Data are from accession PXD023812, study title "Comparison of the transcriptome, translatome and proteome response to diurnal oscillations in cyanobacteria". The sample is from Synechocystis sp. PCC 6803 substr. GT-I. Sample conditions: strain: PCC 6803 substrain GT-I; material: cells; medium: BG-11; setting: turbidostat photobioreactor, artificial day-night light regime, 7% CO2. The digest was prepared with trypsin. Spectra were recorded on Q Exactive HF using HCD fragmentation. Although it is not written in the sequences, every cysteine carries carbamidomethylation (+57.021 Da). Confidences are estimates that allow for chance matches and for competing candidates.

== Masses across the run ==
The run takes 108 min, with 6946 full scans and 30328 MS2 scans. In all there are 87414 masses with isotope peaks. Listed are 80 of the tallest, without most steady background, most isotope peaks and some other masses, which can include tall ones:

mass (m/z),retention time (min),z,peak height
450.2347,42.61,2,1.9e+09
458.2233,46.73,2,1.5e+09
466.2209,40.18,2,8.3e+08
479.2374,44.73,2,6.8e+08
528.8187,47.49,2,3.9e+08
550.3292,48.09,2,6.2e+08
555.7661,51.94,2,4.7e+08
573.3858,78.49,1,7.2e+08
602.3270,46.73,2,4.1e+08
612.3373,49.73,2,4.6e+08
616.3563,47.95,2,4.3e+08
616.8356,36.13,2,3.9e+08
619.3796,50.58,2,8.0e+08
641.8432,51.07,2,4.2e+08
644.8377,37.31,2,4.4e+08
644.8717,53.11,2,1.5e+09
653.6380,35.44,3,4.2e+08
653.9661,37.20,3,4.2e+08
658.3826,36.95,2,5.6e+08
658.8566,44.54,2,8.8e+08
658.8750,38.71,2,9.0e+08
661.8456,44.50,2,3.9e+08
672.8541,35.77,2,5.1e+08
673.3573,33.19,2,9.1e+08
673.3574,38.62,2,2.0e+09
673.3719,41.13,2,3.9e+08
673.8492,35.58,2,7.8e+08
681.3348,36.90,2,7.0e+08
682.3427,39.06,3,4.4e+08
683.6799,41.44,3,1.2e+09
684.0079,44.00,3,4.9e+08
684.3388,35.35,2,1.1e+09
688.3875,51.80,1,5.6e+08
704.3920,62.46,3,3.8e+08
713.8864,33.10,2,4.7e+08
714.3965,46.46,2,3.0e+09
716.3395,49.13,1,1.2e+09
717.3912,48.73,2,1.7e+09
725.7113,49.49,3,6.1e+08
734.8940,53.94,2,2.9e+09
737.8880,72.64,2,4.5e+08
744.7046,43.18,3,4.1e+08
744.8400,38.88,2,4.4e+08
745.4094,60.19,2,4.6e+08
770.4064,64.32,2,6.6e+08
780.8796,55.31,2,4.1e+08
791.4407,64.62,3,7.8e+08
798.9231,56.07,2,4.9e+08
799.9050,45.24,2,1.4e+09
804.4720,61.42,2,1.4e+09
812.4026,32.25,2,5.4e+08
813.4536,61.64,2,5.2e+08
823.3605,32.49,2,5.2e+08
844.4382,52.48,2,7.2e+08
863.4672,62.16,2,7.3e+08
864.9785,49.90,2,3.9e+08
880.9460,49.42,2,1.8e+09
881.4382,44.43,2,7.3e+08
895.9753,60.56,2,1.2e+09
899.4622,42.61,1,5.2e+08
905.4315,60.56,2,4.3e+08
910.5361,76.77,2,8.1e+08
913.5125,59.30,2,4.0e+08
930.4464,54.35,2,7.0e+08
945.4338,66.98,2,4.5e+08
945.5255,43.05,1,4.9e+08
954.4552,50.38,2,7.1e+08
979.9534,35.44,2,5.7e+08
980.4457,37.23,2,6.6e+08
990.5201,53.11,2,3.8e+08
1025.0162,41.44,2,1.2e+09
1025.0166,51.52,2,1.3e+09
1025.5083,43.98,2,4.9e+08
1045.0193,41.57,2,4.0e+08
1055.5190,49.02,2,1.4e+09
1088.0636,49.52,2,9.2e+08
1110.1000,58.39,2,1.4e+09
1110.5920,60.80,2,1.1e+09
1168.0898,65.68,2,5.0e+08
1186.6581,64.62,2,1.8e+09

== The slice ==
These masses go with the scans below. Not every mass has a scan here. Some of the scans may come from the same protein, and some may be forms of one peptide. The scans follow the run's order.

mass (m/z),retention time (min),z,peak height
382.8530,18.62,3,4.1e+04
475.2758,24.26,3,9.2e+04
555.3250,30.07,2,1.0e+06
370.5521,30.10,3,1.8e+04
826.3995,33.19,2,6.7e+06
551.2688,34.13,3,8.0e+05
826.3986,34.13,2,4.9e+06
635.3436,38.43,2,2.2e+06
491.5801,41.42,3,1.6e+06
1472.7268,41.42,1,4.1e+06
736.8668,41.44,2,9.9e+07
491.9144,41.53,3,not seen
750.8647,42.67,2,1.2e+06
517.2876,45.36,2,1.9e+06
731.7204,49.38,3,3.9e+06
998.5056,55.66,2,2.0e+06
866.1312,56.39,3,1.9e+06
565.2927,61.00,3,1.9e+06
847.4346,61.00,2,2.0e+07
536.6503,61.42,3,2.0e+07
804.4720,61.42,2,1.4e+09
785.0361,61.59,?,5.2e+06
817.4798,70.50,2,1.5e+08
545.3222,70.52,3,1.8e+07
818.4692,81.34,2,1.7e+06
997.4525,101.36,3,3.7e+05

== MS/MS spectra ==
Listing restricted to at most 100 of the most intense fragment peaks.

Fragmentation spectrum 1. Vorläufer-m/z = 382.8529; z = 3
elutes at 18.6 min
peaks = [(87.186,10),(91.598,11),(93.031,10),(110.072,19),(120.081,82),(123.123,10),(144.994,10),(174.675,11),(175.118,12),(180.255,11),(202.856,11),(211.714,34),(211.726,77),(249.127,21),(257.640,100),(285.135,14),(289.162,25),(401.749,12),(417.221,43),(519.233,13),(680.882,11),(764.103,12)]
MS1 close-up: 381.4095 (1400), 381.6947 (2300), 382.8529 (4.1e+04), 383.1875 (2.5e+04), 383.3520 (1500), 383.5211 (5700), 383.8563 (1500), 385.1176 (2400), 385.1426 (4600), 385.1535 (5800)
Top hit: FFHSNPQNR - 98%
Protein: Phycobilisome 32.1 kDa linker polypeptide, phycocyanin-associated, rod 2 (cpcC2, P73204)
Identified fragments: imm(H) (110.072), imm(F) (120.081), y1 (175.118), y4-NH3^2 (249.127), y4^2 (257.640), int FH (285.135), y2 (289.162), y3 (417.221), b4 (519.233)

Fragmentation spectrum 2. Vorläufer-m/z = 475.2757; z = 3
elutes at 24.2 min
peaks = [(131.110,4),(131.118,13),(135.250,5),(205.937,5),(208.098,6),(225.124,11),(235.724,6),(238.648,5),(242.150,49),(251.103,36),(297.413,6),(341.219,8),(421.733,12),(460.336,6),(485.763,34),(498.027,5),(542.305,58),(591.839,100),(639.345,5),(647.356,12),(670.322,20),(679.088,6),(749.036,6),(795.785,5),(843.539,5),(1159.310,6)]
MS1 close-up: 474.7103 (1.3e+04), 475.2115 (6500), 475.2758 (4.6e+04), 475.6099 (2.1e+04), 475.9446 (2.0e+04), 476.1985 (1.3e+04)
Top hit: LQVIQGAAPGRGTR - 90%
Protein: Phycobilisome 32.1 kDa linker polypeptide, phycocyanin-associated, rod 2 (cpcC2, P73204)
Identified fragments: b2-NH3 (225.124), b2 (242.150), b3 (341.219), y9^2 (421.733), y10^2 (485.763), y11^2 (542.305), y12^2 (591.839), y13-NH3^2 (647.356)

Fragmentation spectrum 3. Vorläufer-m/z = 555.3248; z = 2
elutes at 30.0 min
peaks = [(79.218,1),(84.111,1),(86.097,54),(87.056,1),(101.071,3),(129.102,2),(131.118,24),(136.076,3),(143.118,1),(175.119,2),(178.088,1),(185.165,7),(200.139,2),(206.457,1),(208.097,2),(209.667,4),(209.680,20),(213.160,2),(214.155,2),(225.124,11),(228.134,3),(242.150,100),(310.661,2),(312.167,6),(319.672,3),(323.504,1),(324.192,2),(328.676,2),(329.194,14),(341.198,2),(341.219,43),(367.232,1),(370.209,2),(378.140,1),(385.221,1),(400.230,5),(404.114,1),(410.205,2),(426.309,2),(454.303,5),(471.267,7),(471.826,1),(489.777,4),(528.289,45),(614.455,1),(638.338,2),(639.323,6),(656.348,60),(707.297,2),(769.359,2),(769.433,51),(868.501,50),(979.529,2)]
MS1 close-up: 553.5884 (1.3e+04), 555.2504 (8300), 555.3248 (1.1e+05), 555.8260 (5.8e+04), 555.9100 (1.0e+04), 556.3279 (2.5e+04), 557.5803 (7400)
Against scan 2, this peptide measures about 314.17 Da lighter. Shared peaks include that scan's b2 and b3. Moved by the same mass, divided by the ion's charge: that scan's y10^2 to 328.676 (y7^2 here), y11^2 to 385.221 (y8^2 here).
Top hit: LQVIQGAAPGR - 99%
Protein: Phycobilisome 32.1 kDa linker polypeptide, phycocyanin-associated, rod 2 (cpcC2, P73204)
Identified fragments: imm(L/I) (86.097), imm(Q) (101.071), y1 (175.119), int VI-CO (185.165), int QV-CO (200.139), int VI (213.160), a2 (214.155), b2-NH3 (225.124), int QV (228.134), b2 (242.150), y3-NH3 (312.167), b3-NH3 (324.192), y7^2 (328.676), y3 (329.194), b3 (341.219), int IQGA (370.209), y8^2 (385.221), y4 (400.230), a4 (426.309), b4 (454.303), y5 (471.267), y6 (528.289), y7-NH3 (639.323), y7 (656.348), y8 (769.433), y9 (868.501), y10-NH3 (979.529)

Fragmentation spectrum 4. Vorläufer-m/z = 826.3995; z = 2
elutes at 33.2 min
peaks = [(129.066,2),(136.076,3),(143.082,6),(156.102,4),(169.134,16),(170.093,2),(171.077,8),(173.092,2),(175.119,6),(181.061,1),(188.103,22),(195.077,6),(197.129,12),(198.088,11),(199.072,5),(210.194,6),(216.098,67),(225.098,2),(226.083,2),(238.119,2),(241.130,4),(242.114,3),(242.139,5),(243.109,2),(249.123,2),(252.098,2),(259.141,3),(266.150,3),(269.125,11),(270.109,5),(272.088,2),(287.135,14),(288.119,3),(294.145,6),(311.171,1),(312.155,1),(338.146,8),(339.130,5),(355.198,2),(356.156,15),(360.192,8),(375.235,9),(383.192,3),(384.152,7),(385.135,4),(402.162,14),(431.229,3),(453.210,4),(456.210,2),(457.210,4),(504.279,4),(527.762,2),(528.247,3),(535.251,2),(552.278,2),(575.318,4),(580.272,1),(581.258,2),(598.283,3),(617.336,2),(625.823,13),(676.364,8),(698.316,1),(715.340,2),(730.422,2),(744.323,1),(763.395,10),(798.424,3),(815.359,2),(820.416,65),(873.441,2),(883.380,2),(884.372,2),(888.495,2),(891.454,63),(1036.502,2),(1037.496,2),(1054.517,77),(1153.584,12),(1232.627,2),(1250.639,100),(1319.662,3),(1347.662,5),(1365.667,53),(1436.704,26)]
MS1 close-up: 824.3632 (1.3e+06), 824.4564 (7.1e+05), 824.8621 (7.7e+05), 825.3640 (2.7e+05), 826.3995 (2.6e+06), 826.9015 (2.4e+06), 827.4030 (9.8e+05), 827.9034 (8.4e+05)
Top hit: NTAS[Formyl]PVYAGSTAESLR - 90%
Protein: Phycobilisome 32.1 kDa linker polypeptide, phycocyanin-associated, rod 2 (cpcC2, P73204)
Identified fragments: int AG (129.066), imm(Y) (136.076), int PV-CO (169.134), int TA (173.092), y1 (175.119), a2 (188.103), int PV (197.129), b2-H2O (198.088), b2-NH3 (199.072), b2 (216.098), a3 (259.141), b3-H2O (269.125), b3-NH3 (270.109), b3 (287.135), int TAS[Formyl] (288.119), int S[Formyl]PV-H2O (294.145), int S[Formyl]PV (312.155), int PVY (360.192), y3 (375.235), int AS[Formyl]PV (383.192), b4-H2O (384.152), b4-NH3 (385.135), b4 (402.162), int PVYA (431.229), y4 (504.279), y10^2 (527.762), y5 (575.318), b6-H2O (580.272), b6-NH3 (581.258), b6 (598.283), y12^2 (625.823), y6 (676.364), b7-NH3 (744.323), y7 (763.395), b8-NH3 (815.359), y8 (820.416), y9-H2O (873.441), y9 (891.454), y10-H2O (1036.502), y10-NH3 (1037.496), y10 (1054.517), y11 (1153.584), y12-H2O (1232.627), y12 (1250.639), y13-H2O (1347.662), y13 (1365.667), y14 (1436.704)

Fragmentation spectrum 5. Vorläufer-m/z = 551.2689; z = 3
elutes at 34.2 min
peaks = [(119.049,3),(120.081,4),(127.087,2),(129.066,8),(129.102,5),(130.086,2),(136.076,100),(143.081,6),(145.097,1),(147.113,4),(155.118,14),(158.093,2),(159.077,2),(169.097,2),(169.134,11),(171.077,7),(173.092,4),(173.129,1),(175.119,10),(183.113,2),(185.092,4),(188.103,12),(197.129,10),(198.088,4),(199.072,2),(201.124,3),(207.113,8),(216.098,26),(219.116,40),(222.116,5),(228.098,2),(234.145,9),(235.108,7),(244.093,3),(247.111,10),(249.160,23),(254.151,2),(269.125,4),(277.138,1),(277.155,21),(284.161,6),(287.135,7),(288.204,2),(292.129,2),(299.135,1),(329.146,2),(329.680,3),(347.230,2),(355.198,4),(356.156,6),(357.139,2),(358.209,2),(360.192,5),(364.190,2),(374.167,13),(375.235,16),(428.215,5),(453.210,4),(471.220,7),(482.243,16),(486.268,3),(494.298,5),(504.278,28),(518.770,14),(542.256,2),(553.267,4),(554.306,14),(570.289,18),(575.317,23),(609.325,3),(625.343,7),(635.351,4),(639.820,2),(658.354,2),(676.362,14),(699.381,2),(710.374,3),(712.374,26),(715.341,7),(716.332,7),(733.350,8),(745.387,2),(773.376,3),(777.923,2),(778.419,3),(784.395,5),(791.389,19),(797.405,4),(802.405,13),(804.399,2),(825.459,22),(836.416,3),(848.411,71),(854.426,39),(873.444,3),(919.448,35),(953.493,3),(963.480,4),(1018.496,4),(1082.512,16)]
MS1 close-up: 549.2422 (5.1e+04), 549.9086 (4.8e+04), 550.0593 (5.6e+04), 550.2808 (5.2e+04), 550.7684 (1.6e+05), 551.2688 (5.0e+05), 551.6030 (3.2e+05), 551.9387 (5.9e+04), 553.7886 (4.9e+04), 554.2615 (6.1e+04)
Same neutral mass as scan 4, at another charge. A modification may sit on another residue here, which would move the fragments between the two sites. The peaks in common include that scan's b2, b3, y1, y3, y4, y5 and y6.
Top hit: NTASPVYAGS[Formyl]TAESLR - 90%
Protein: Phycobilisome 32.1 kDa linker polypeptide, phycocyanin-associated, rod 2 (cpcC2, P73204)
Identified fragments: int AG (129.066), imm(Y) (136.076), int TA-CO (145.097), y1-NH3 (158.093), int AS (159.077), int PV-CO (169.134), int TA (173.092), int SL-CO (173.129), y1 (175.119), int SL-H2O (183.113), int SP (185.092), a2 (188.103), int PV (197.129), b2-H2O (198.088), b2-NH3 (199.072), int SL (201.124), int YA-CO (207.113), b2 (216.098), int YA (235.108), int AGS[Formyl] (244.093), b3-H2O (269.125), int SPV (284.161), b3 (287.135), y2 (288.204), int YAG (292.129), y6-H2O^2 (329.680), int ASPV (355.198), b4-H2O (356.156), b4-NH3 (357.139), y3-NH3 (358.209), int PVY (360.192), b4 (374.167), y3 (375.235), b5-H2O (453.210), b5 (471.220), y4-H2O (486.268), y4 (504.278), b6-NH3 (553.267), b6 (570.289), y5 (575.317), y12^2 (639.820), y6-H2O (658.354), y6 (676.362), b7-H2O (715.341), b7-NH3 (716.332), b7 (733.350), y7-H2O (773.376), y7 (791.389), y8 (848.411), y9 (919.448), y10 (1082.512)

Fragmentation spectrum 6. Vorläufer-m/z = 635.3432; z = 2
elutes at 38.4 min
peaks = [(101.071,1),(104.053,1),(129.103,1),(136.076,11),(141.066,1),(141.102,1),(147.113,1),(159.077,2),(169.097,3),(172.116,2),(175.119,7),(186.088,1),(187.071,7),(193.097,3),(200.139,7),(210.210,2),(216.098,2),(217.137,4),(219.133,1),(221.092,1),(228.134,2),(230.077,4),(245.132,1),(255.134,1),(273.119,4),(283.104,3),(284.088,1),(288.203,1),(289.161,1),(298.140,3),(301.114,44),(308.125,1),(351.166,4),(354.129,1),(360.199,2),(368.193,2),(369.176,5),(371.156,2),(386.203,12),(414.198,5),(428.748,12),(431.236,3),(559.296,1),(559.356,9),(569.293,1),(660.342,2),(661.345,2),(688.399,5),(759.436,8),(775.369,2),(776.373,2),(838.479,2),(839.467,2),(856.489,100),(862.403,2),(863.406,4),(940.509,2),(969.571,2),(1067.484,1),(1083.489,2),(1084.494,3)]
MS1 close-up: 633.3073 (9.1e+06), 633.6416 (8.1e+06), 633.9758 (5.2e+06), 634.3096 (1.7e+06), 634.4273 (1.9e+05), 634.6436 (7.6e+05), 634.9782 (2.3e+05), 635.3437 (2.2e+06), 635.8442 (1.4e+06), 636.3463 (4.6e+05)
Top hit: unassigned

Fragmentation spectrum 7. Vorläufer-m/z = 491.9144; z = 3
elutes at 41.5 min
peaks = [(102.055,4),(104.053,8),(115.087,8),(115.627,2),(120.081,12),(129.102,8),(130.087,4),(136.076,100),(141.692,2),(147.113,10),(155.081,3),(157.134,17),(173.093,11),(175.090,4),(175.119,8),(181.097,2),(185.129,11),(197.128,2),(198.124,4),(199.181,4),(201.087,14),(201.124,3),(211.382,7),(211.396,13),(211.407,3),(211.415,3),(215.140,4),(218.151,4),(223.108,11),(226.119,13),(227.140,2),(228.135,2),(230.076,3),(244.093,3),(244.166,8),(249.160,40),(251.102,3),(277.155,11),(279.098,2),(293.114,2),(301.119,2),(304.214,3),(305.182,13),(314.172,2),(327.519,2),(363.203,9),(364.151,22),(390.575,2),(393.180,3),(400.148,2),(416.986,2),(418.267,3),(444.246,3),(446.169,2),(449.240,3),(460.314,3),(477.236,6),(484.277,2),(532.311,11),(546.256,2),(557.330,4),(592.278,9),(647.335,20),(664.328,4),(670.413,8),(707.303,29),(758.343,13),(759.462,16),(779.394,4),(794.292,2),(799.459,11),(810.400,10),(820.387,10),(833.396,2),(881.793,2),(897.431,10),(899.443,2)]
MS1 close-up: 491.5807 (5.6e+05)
Top hit: AEYLVSYDNLSAK isolated at M+1 - 99%
Protein: Phycobilisome 32.1 kDa linker polypeptide, phycocyanin-associated, rod 2 (cpcC2, P73204)
Identified fragments: imm(E) (102.055), y1-H2O (129.102), y1-NH3 (130.087), imm(Y) (136.076), y1 (147.113), a2 (173.093), b2 (201.087), y2-NH3 (201.124), y2 (218.151), y3 (305.182), b3 (364.151), y4 (418.267), a4 (449.240), b4 (477.236), y5 (532.311), y6 (647.335), y7 (810.400), y8 (897.431)

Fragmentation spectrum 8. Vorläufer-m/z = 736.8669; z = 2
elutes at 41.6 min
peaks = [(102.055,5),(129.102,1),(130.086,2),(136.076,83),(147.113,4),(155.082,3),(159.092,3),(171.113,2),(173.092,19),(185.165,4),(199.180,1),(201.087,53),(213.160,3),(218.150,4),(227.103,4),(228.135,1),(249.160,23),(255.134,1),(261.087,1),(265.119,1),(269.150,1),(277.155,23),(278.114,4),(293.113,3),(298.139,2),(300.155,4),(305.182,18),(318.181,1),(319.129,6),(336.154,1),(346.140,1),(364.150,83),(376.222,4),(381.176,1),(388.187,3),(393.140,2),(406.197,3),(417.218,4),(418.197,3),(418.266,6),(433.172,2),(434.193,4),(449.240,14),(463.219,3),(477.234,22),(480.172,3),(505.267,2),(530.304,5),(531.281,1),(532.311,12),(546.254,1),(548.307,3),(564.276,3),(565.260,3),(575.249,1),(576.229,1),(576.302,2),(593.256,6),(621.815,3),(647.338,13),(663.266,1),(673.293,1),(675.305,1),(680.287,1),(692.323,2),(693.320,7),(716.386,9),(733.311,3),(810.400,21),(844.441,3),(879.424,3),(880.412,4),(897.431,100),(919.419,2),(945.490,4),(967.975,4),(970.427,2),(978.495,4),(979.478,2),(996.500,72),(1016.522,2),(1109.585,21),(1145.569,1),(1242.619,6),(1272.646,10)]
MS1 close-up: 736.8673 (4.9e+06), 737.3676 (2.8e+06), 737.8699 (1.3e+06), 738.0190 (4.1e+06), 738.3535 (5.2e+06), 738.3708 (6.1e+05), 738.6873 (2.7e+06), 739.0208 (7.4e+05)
Top hit: AEYLVSYDNLSAK - 99%
Protein: Phycobilisome 32.1 kDa linker polypeptide, phycocyanin-associated, rod 2 (cpcC2, P73204)
Identified fragments: imm(E) (102.055), y1-H2O (129.102), y1-NH3 (130.086), imm(Y) (136.076), y1 (147.113), a2 (173.092), int LV-CO (185.165), b2 (201.087), int LV (213.160), y2 (218.150), int NL (228.135), int YL-CO (249.160), int EY-CO (265.119), int YL (277.155), int EY (293.113), y3 (305.182), a3 (336.154), b3-H2O (346.140), b3 (364.150), int YLV (376.222), int EYL-H2O (388.187), int YDN (393.140), int EYL (406.197), y4 (418.266), a4 (449.240), b4 (477.234), int SYDN (480.172), int EYLV (505.267), y5 (532.311), a5 (548.307), b5 (576.302), y6 (647.338), y7 (810.400), y8-H2O (879.424), y8-NH3 (880.412), y8 (897.431), y9-H2O (978.495), y9-NH3 (979.478), y9 (996.500), y10 (1109.585), y11 (1272.646)

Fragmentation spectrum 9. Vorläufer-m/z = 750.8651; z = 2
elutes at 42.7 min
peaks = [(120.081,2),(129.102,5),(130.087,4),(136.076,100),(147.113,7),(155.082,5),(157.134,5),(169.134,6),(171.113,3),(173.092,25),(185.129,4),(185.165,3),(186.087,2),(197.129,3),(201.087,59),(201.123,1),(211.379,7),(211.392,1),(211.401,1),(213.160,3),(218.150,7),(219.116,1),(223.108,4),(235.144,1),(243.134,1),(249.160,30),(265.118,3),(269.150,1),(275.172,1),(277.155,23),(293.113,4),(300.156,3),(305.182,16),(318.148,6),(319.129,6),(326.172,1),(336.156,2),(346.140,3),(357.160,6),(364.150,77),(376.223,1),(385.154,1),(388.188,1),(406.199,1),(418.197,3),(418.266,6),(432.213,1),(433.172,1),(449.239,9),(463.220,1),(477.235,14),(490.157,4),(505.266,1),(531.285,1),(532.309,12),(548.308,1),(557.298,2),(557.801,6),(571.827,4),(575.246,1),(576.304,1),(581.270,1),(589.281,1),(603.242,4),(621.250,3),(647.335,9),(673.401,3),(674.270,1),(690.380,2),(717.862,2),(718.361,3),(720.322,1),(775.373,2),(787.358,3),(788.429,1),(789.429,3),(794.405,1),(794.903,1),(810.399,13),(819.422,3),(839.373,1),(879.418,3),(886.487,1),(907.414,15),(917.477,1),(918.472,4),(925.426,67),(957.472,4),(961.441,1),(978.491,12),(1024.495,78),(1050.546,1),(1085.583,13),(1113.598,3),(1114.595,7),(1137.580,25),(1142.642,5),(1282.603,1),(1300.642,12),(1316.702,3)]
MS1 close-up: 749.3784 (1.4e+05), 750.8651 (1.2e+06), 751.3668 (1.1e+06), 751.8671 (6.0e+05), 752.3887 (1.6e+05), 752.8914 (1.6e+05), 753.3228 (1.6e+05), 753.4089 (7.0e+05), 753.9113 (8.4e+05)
Compared with scan 8, the neutral mass is about 28.00 Da heavier. The peaks in common include that scan's b5, y1, y2, y3, y4, y5, y6 and y7. Shifted by that mass: scan 8's y8 to 925.426, y9 to 1024.495, y10 to 1137.580, y11 to 1300.642.
Top hit: AEYLVS[Formyl]YDNLSAK - 90%
Protein: Phycobilisome 32.1 kDa linker polypeptide, phycocyanin-associated, rod 2 (cpcC2, P73204)
Identified fragments: y1-H2O (129.102), y1-NH3 (130.087), imm(Y) (136.076), y1 (147.113), a2 (173.092), int LV-CO (185.165), b2 (201.087), y2-NH3 (201.123), int LV (213.160), y2 (218.150), int YL-CO (249.160), int EY-CO (265.118), int YL (277.155), int EY (293.113), y3 (305.182), a3 (336.156), b3-H2O (346.140), b3 (364.150), int YLV (376.223), int EYL-H2O (388.188), int EYL (406.199), y4 (418.266), a4 (449.239), y8^2 (463.220), b4 (477.235), int EYLV (505.266), y5 (532.309), a5 (548.308), b5 (576.304), y6 (647.335), y7 (810.399), y8-H2O (907.414), y8 (925.426), y9 (1024.495), y10 (1137.580), y11 (1300.642)

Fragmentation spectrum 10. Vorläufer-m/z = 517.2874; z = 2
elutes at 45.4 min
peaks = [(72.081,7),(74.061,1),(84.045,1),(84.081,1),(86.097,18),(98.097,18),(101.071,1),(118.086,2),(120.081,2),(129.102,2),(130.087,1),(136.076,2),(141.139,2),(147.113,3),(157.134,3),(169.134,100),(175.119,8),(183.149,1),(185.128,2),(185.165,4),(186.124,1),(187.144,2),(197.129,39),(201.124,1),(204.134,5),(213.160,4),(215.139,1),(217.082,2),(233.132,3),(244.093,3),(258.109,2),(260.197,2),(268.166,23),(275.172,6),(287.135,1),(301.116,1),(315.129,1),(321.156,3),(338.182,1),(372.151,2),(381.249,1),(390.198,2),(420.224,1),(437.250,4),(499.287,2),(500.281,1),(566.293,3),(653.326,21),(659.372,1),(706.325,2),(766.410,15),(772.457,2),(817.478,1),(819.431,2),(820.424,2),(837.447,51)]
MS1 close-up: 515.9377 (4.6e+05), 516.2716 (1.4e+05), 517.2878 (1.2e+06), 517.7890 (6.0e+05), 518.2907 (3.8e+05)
Top hit: [Delta:H(2)C(2)]-AVALSEVYR - 75%
Protein: Phycobilisome 32.1 kDa linker polypeptide, phycocyanin-associated, rod 2 (cpcC2, P73204), if the peptide is right
Identified fragments: imm(V) (72.081), imm(E-H2O) (84.045), imm(L/I) (86.097), imm(Y) (136.076), int AL-CO (157.134), a2 (169.134), y1 (175.119), int AL (185.128), b2 (197.129), int LS (201.124), int SE (217.082), b3 (268.166), y2-NH3 (321.156), y2 (338.182), b4 (381.249), y3-NH3 (420.224), y3 (437.250), y4 (566.293), y5 (653.326), y6 (766.410), y7-H2O (819.431), y7-NH3 (820.424), y7 (837.447)

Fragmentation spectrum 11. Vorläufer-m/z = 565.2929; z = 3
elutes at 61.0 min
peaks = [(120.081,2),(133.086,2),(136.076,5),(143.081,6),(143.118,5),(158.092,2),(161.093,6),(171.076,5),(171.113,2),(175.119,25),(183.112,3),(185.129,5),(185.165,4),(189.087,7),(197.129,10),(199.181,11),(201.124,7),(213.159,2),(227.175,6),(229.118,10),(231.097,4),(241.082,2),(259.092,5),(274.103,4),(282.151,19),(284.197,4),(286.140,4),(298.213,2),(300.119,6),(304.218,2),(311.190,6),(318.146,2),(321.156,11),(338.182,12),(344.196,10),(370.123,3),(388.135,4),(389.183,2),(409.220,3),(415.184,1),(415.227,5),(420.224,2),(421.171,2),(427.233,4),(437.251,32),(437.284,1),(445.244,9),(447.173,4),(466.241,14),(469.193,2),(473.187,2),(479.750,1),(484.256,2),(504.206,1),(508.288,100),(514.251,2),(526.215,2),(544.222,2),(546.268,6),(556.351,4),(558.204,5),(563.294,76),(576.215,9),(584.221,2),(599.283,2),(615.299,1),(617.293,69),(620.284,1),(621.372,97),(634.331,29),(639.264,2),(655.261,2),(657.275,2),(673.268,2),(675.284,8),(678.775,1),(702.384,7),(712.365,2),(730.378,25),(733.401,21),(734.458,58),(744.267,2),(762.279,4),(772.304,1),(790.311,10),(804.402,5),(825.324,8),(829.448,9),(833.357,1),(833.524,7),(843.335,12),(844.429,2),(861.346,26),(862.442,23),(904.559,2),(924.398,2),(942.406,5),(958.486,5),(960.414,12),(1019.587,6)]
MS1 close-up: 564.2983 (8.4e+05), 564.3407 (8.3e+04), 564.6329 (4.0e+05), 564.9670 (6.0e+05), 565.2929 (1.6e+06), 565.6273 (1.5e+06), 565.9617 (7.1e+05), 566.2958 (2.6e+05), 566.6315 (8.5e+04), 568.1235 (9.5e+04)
Top hit: STEEEVDAVILAVYR - 99%
Protein: Phycobilisome 32.1 kDa linker polypeptide, phycocyanin-associated, rod 2 (cpcC2, P73204)
Identified fragments: imm(Y) (136.076), int AV-CO (143.118), y1-NH3 (158.092), a2 (161.093), b2-H2O (171.076), int AV (171.113), y1 (175.119), int LA (185.129), int VI-CO (185.165), b2 (189.087), int IL-CO (199.181), int EV-CO (201.124), int VI (213.159), int IL (227.175), int EV (229.118), int TE (231.097), int EE-H2O (241.082), int EE (259.092), int AVI (284.197), int VDA (286.140), int ILA (298.213), b3-H2O (300.119), y5^2 (311.190), y2-NH3 (321.156), y2 (338.182), int EEE-H2O (370.123), int EEE (388.135), int EVDA (415.184), y3-NH3 (420.224), y3 (437.251), b4 (447.173), int EEVD (473.187), y4 (508.288), b5-H2O (558.204), b5 (576.215), y5 (621.372), b6-H2O (657.275), b6 (675.284), y6 (734.458), b7-H2O (772.304), b7 (790.311), a8 (833.357), y7 (833.524), b8-H2O (843.335), b8 (861.346), y8 (904.559), b9-H2O (942.406), b9 (960.414), y9 (1019.587)

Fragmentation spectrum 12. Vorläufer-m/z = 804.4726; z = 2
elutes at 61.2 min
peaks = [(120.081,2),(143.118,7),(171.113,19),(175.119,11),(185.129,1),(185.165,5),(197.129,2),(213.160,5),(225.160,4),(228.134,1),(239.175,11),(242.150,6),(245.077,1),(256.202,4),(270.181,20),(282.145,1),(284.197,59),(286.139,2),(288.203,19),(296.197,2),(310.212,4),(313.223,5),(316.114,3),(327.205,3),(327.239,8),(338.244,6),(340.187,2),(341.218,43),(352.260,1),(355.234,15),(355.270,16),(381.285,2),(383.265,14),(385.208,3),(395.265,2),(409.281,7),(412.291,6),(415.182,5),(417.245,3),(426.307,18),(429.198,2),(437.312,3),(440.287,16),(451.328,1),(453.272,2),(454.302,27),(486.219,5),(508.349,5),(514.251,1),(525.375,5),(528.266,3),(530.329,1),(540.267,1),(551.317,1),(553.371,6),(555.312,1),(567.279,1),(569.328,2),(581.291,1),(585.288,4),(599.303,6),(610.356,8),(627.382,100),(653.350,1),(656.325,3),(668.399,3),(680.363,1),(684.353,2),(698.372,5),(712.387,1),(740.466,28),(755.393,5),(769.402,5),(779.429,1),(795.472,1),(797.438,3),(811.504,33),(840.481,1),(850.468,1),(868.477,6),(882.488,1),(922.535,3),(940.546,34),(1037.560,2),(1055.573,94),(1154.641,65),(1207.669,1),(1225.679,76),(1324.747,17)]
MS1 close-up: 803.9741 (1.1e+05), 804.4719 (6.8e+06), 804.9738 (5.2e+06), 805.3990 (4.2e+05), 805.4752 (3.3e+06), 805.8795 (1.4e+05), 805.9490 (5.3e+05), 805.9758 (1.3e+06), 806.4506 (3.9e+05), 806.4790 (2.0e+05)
Top hit: LGIVAVDEAIPLELR - 99%
Protein: Phycobilisome 32.1 kDa linker polypeptide, phycocyanin-associated, rod 2 (cpcC2, P73204)
Identified fragments: a2 (143.118), b2 (171.113), y1 (175.119), int AI (185.129), int IV-CO (185.165), int IV (213.160), int DE (245.077), a3 (256.202), int GIV (270.181), b3 (284.197), int AVD (286.139), y2 (288.203), int DEA (316.114), int PLE (340.187), int GIVA (341.218), a4 (355.270), b4 (383.265), int VAVD (385.208), int AIPL (395.265), int AVDE (415.182), y3 (417.245), a5 (426.307), int DEAI (429.198), int IPLE (453.272), b5 (454.302), a6 (525.375), y4 (530.329), b6 (553.371), y5-NH3 (610.356), y5 (627.382), b7 (668.399), y6 (740.466), b8-H2O (779.429), precursor-H2O^2 (795.472), b8 (797.438), y7 (811.504), a9 (840.481), b9-H2O (850.468), b9 (868.477), y8-H2O (922.535), y8 (940.546), y9-H2O (1037.560), y9 (1055.573), y10 (1154.641), y11-H2O (1207.669), y11 (1225.679), y12 (1324.747)

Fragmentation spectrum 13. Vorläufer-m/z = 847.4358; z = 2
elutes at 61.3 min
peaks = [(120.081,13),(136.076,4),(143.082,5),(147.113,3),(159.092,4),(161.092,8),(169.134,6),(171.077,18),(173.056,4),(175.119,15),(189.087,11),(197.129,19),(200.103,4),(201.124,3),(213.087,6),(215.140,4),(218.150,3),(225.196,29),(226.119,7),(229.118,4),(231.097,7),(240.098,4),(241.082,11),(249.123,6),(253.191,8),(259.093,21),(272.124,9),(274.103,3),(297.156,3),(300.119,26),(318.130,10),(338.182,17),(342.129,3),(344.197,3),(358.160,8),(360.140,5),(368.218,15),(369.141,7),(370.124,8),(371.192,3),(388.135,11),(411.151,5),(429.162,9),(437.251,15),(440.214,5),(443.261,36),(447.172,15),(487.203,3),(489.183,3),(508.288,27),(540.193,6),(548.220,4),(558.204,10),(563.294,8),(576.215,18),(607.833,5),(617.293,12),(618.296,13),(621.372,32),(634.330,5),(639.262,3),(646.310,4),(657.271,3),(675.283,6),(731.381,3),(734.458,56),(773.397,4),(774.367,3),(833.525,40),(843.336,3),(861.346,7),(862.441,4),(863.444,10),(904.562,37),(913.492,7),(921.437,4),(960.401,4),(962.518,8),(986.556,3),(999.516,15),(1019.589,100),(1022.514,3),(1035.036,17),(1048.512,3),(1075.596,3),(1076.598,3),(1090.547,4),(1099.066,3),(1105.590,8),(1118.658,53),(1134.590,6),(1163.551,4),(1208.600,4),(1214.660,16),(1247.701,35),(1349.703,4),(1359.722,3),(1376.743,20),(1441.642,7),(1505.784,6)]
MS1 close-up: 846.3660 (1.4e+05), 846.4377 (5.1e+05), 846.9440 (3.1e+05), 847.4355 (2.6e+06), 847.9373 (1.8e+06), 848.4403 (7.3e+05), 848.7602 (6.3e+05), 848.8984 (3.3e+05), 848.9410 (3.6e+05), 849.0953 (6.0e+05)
Same neutral mass as scan 11, in a different charge state and at about the same time. The peaks in common include scan 11's y2, y3, y4, y5, y6, y7, y8 and y9.
Top hit: STEEEVDAVILAVYR - 99%
Protein: Phycobilisome 32.1 kDa linker polypeptide, phycocyanin-associated, rod 2 (cpcC2, P73204)
Identified fragments: imm(Y) (136.076), a2 (161.092), b2-H2O (171.077), y1 (175.119), b2 (189.087), int EV-CO (201.124), int TE-H2O (213.087), int EV (229.118), int TE (231.097), int EE-H2O (241.082), int EE (259.093), b3-H2O (300.119), b3 (318.130), y2 (338.182), int TEE-H2O (342.129), int EEV (358.160), int TEE (360.140), int EEE-H2O (370.124), int EEE (388.135), b4-H2O (429.162), y3 (437.251), b4 (447.172), int EEEV (487.203), int TEEE (489.183), y4 (508.288), a5 (548.220), b5-H2O (558.204), b5 (576.215), y5 (621.372), b6-H2O (657.271), b6 (675.283), y6 (734.458), y7 (833.525), b8-H2O (843.336), b8 (861.346), y8 (904.562), y9 (1019.589), y10 (1118.658), y11 (1247.701), y12-NH3 (1359.722), y12 (1376.743), y13 (1505.784)

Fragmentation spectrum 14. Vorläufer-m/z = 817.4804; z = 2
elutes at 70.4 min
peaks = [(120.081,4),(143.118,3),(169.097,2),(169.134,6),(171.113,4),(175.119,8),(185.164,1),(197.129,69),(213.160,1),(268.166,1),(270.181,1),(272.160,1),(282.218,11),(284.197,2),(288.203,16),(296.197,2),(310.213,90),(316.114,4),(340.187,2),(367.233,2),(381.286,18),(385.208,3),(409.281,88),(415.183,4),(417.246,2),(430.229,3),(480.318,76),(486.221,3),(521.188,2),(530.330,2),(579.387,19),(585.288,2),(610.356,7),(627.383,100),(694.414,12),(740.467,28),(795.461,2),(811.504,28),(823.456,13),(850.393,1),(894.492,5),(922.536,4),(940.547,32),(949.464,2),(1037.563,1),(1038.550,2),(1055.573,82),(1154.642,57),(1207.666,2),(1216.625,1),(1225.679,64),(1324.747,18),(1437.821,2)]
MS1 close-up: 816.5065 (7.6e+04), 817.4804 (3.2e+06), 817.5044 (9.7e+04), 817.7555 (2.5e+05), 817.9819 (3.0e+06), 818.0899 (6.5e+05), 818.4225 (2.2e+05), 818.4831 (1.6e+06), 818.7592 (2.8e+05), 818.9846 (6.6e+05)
Compared with scan 12, the neutral mass is about 26.02 Da heavier. Recurring here: scan 12's y5, y6, y7, y8, y9, y10, y11 and y12. Shifted by that mass: scan 12's b2 to 197.129, b3 to 310.213, b4 to 409.281, b5 to 480.318, b6 to 579.387.
Top hit: [Delta:H(2)C(2)]-LGIVAVDEAIPLELR - 90%
Protein: Phycobilisome 32.1 kDa linker polypeptide, phycocyanin-associated, rod 2 (cpcC2, P73204)
Identified fragments: int GI-CO (143.118), a2 (169.134), int GI (171.113), y1 (175.119), int IV-CO (185.164), b2 (197.129), int IV (213.160), int GIV (270.181), a3 (282.218), int IVA (284.197), y2 (288.203), b3 (310.213), int DEA (316.114), int PLE (340.187), a4 (381.286), int VAVD (385.208), b4 (409.281), int AVDE (415.183), y3 (417.246), b5 (480.318), y4 (530.330), b6 (579.387), y5-NH3 (610.356), y5 (627.383), b7 (694.414), y6 (740.467), a8 (795.461), y7 (811.504), b8 (823.456), b9 (894.492), y8-H2O (922.536), y8 (940.547), y9-H2O (1037.563), y9-NH3 (1038.550), y9 (1055.573), y10 (1154.642), y11-H2O (1207.666), y11 (1225.679), y12 (1324.747), y13 (1437.821)

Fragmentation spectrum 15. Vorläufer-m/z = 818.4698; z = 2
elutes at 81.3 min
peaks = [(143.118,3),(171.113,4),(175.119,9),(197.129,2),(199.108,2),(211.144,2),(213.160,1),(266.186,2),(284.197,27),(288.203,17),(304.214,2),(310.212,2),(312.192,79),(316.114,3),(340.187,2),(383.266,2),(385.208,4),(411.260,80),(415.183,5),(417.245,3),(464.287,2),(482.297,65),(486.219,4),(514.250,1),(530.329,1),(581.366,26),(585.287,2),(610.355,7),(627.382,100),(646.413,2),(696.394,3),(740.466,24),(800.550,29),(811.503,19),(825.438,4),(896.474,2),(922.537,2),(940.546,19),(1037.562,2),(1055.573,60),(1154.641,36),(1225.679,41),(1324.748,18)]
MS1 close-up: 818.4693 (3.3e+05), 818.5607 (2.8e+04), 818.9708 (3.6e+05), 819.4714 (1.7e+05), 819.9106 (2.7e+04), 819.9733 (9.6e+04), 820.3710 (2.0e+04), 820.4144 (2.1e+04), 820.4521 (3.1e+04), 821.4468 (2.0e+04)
Against scan 12, the neutral mass is about 27.99 Da heavier. Shared peaks include that scan's y5, y6, y7, y8, y9, y10, y11 and y12. Shifted by that mass: scan 12's b2 to 199.108, b3 to 312.192, b4 to 411.260, b5 to 482.297, b6 to 581.366.
Top hit: [Formyl]-LGIVAVDEAIPLELR - 85%
Protein: Phycobilisome 32.1 kDa linker polypeptide, phycocyanin-associated, rod 2 (cpcC2, P73204)
Identified fragments: a2 (171.113), y1 (175.119), b2 (199.108), int IP (211.144), int IV (213.160), a3 (284.197), y2 (288.203), b3 (312.192), int DEA (316.114), int PLE (340.187), a4 (383.266), int VAVD (385.208), b4 (411.260), int AVDE (415.183), y3 (417.245), b5-H2O (464.287), b5 (482.297), y4 (530.329), b6 (581.366), y5-NH3 (610.355), y5 (627.382), b7 (696.394), y6 (740.466), y7 (811.503), b8 (825.438), b9 (896.474), y8-H2O (922.537), y8 (940.546), y9-H2O (1037.562), y9 (1055.573), y10 (1154.641), y11 (1225.679), y12 (1324.748)

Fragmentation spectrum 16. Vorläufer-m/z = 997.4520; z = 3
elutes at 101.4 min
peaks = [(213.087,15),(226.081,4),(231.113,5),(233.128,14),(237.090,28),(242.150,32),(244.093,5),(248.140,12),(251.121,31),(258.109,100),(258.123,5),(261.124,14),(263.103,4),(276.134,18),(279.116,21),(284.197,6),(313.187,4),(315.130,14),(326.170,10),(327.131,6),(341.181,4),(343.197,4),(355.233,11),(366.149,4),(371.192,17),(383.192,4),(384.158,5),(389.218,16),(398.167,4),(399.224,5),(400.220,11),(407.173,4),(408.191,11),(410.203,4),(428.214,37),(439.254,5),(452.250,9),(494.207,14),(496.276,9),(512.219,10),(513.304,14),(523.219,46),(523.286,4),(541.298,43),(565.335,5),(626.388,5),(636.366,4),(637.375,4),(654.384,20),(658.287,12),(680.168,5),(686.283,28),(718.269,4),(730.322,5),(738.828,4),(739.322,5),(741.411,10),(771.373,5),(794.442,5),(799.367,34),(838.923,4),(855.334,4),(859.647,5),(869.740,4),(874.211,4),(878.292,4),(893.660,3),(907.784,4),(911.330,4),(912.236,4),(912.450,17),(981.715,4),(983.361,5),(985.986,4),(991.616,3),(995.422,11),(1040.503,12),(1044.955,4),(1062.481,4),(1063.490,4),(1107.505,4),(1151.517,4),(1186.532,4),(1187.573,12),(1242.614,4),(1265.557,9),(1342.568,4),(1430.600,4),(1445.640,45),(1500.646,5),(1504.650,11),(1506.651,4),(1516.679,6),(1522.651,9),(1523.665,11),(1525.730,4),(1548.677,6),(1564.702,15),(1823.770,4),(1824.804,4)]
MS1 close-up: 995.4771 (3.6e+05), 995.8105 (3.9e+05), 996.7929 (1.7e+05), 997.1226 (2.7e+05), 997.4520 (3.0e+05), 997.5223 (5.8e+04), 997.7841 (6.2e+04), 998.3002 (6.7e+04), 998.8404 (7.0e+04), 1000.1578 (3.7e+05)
Top hit: no reliable match

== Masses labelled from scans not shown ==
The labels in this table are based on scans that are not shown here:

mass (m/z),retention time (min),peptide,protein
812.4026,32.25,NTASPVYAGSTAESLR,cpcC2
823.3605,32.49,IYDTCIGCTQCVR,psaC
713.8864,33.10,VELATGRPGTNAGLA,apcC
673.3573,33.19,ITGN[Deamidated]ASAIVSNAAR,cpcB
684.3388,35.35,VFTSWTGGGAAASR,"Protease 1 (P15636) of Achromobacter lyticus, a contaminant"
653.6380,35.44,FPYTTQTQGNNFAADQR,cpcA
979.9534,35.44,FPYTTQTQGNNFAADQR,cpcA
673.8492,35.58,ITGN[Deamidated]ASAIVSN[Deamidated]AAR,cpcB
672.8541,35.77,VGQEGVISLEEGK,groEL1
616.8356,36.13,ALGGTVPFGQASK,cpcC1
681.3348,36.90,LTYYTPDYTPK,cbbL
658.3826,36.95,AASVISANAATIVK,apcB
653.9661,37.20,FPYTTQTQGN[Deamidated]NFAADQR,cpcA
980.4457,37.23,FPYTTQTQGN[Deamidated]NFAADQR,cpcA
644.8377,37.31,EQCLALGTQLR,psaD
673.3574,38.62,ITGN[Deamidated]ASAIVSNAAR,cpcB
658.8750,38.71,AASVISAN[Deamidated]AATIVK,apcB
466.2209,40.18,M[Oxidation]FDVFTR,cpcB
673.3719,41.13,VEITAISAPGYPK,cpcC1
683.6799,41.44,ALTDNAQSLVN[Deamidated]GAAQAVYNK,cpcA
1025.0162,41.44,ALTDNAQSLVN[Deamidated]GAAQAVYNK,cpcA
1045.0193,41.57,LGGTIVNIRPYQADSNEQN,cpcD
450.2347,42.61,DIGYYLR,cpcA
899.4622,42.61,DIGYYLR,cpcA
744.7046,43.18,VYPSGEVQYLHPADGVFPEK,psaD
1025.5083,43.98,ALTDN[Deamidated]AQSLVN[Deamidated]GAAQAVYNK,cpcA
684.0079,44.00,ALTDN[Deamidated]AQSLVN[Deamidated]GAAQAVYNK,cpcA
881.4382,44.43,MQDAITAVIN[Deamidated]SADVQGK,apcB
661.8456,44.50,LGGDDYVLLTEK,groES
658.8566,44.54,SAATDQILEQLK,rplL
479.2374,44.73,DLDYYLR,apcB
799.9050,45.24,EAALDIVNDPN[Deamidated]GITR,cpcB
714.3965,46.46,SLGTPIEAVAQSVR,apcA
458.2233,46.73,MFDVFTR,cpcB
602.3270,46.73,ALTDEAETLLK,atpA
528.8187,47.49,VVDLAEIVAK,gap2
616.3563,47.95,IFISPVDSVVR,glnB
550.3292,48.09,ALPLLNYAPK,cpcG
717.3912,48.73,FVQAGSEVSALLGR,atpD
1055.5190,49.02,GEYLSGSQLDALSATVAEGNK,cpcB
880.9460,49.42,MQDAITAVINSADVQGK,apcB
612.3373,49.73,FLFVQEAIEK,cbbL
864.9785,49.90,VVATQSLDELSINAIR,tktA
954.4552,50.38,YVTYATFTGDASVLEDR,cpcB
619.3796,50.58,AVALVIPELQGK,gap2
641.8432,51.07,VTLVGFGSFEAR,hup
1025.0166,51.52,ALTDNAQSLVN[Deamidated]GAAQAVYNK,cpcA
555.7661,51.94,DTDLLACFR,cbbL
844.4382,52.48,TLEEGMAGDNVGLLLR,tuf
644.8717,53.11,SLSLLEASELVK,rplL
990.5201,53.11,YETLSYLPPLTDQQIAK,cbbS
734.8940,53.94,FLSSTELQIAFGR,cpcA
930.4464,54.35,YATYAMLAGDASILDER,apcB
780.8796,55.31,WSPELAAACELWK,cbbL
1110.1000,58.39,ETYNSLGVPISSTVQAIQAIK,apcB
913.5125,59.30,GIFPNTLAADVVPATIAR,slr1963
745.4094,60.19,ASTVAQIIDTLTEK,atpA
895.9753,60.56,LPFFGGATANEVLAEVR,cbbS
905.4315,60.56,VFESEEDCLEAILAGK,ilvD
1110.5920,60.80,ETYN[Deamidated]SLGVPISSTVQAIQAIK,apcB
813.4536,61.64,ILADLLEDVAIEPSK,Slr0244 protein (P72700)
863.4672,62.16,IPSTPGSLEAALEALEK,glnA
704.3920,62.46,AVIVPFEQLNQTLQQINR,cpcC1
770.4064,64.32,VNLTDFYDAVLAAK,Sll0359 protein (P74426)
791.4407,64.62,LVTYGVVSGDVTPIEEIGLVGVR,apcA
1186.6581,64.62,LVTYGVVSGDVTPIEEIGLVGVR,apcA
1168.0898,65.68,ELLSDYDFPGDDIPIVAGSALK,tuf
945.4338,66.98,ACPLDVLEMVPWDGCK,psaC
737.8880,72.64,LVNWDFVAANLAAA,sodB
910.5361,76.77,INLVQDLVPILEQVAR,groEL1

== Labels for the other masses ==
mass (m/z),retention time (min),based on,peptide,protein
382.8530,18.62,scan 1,FFHSNPQNR,cpcC2
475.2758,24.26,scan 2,LQVIQGAAPGRGTR,cpcC2
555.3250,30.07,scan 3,LQVIQGAAPGR,cpcC2
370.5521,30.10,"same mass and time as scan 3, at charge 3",LQVIQGAAPGR,cpcC2
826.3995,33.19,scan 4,NTAS[Formyl]PVYAGSTAESLR,cpcC2
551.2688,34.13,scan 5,NTASPVYAGS[Formyl]TAESLR,cpcC2
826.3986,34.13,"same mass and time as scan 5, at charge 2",NTASPVYAGS[Formyl]TAESLR,cpcC2
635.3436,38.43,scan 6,unknown,-
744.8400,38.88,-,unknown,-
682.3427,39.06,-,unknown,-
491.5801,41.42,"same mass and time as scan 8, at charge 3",AEYLVSYDNLSAK,cpcC2
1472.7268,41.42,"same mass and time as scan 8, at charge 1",AEYLVSYDNLSAK,cpcC2
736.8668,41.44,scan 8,AEYLVSYDNLSAK,cpcC2
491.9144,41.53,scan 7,AEYLVSYDNLSAK isolated at M+1,cpcC2
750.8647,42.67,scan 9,AEYLVS[Formyl]YDNLSAK,cpcC2
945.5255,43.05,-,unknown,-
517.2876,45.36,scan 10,[Delta:H(2)C(2)]-AVALSEVYR (uncertain),"cpcC2, if the peptide is right"
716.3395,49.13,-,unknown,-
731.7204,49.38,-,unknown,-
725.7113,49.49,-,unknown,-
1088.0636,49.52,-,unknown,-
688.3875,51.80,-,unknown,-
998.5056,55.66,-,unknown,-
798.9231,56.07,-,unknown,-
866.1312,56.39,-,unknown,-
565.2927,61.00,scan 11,STEEEVDAVILAVYR,cpcC2
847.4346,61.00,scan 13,STEEEVDAVILAVYR,cpcC2
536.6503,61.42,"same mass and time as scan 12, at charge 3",LGIVAVDEAIPLELR,cpcC2
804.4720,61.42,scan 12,LGIVAVDEAIPLELR,cpcC2
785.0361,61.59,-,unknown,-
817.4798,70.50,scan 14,[Delta:H(2)C(2)]-LGIVAVDEAIPLELR,cpcC2
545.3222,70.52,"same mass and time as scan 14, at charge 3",[Delta:H(2)C(2)]-LGIVAVDEAIPLELR,cpcC2
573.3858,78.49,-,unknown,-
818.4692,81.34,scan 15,[Formyl]-LGIVAVDEAIPLELR,cpcC2
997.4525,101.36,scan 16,unknown,-

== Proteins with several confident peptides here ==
- Scans 1, 2, 3, 4, 5, 7, 8, 9, 11, 12, 13, 14 and 15: 7 peptides of Phycobilisome 32.1 kDa linker polypeptide, phycocyanin-associated, rod 2 (cpcC2, P73204). These scans cover residues 10-24, 27-41, 86-94, 197-212, 225-238 and 244-256 of its 273 residues. Scan 10 may belong here too.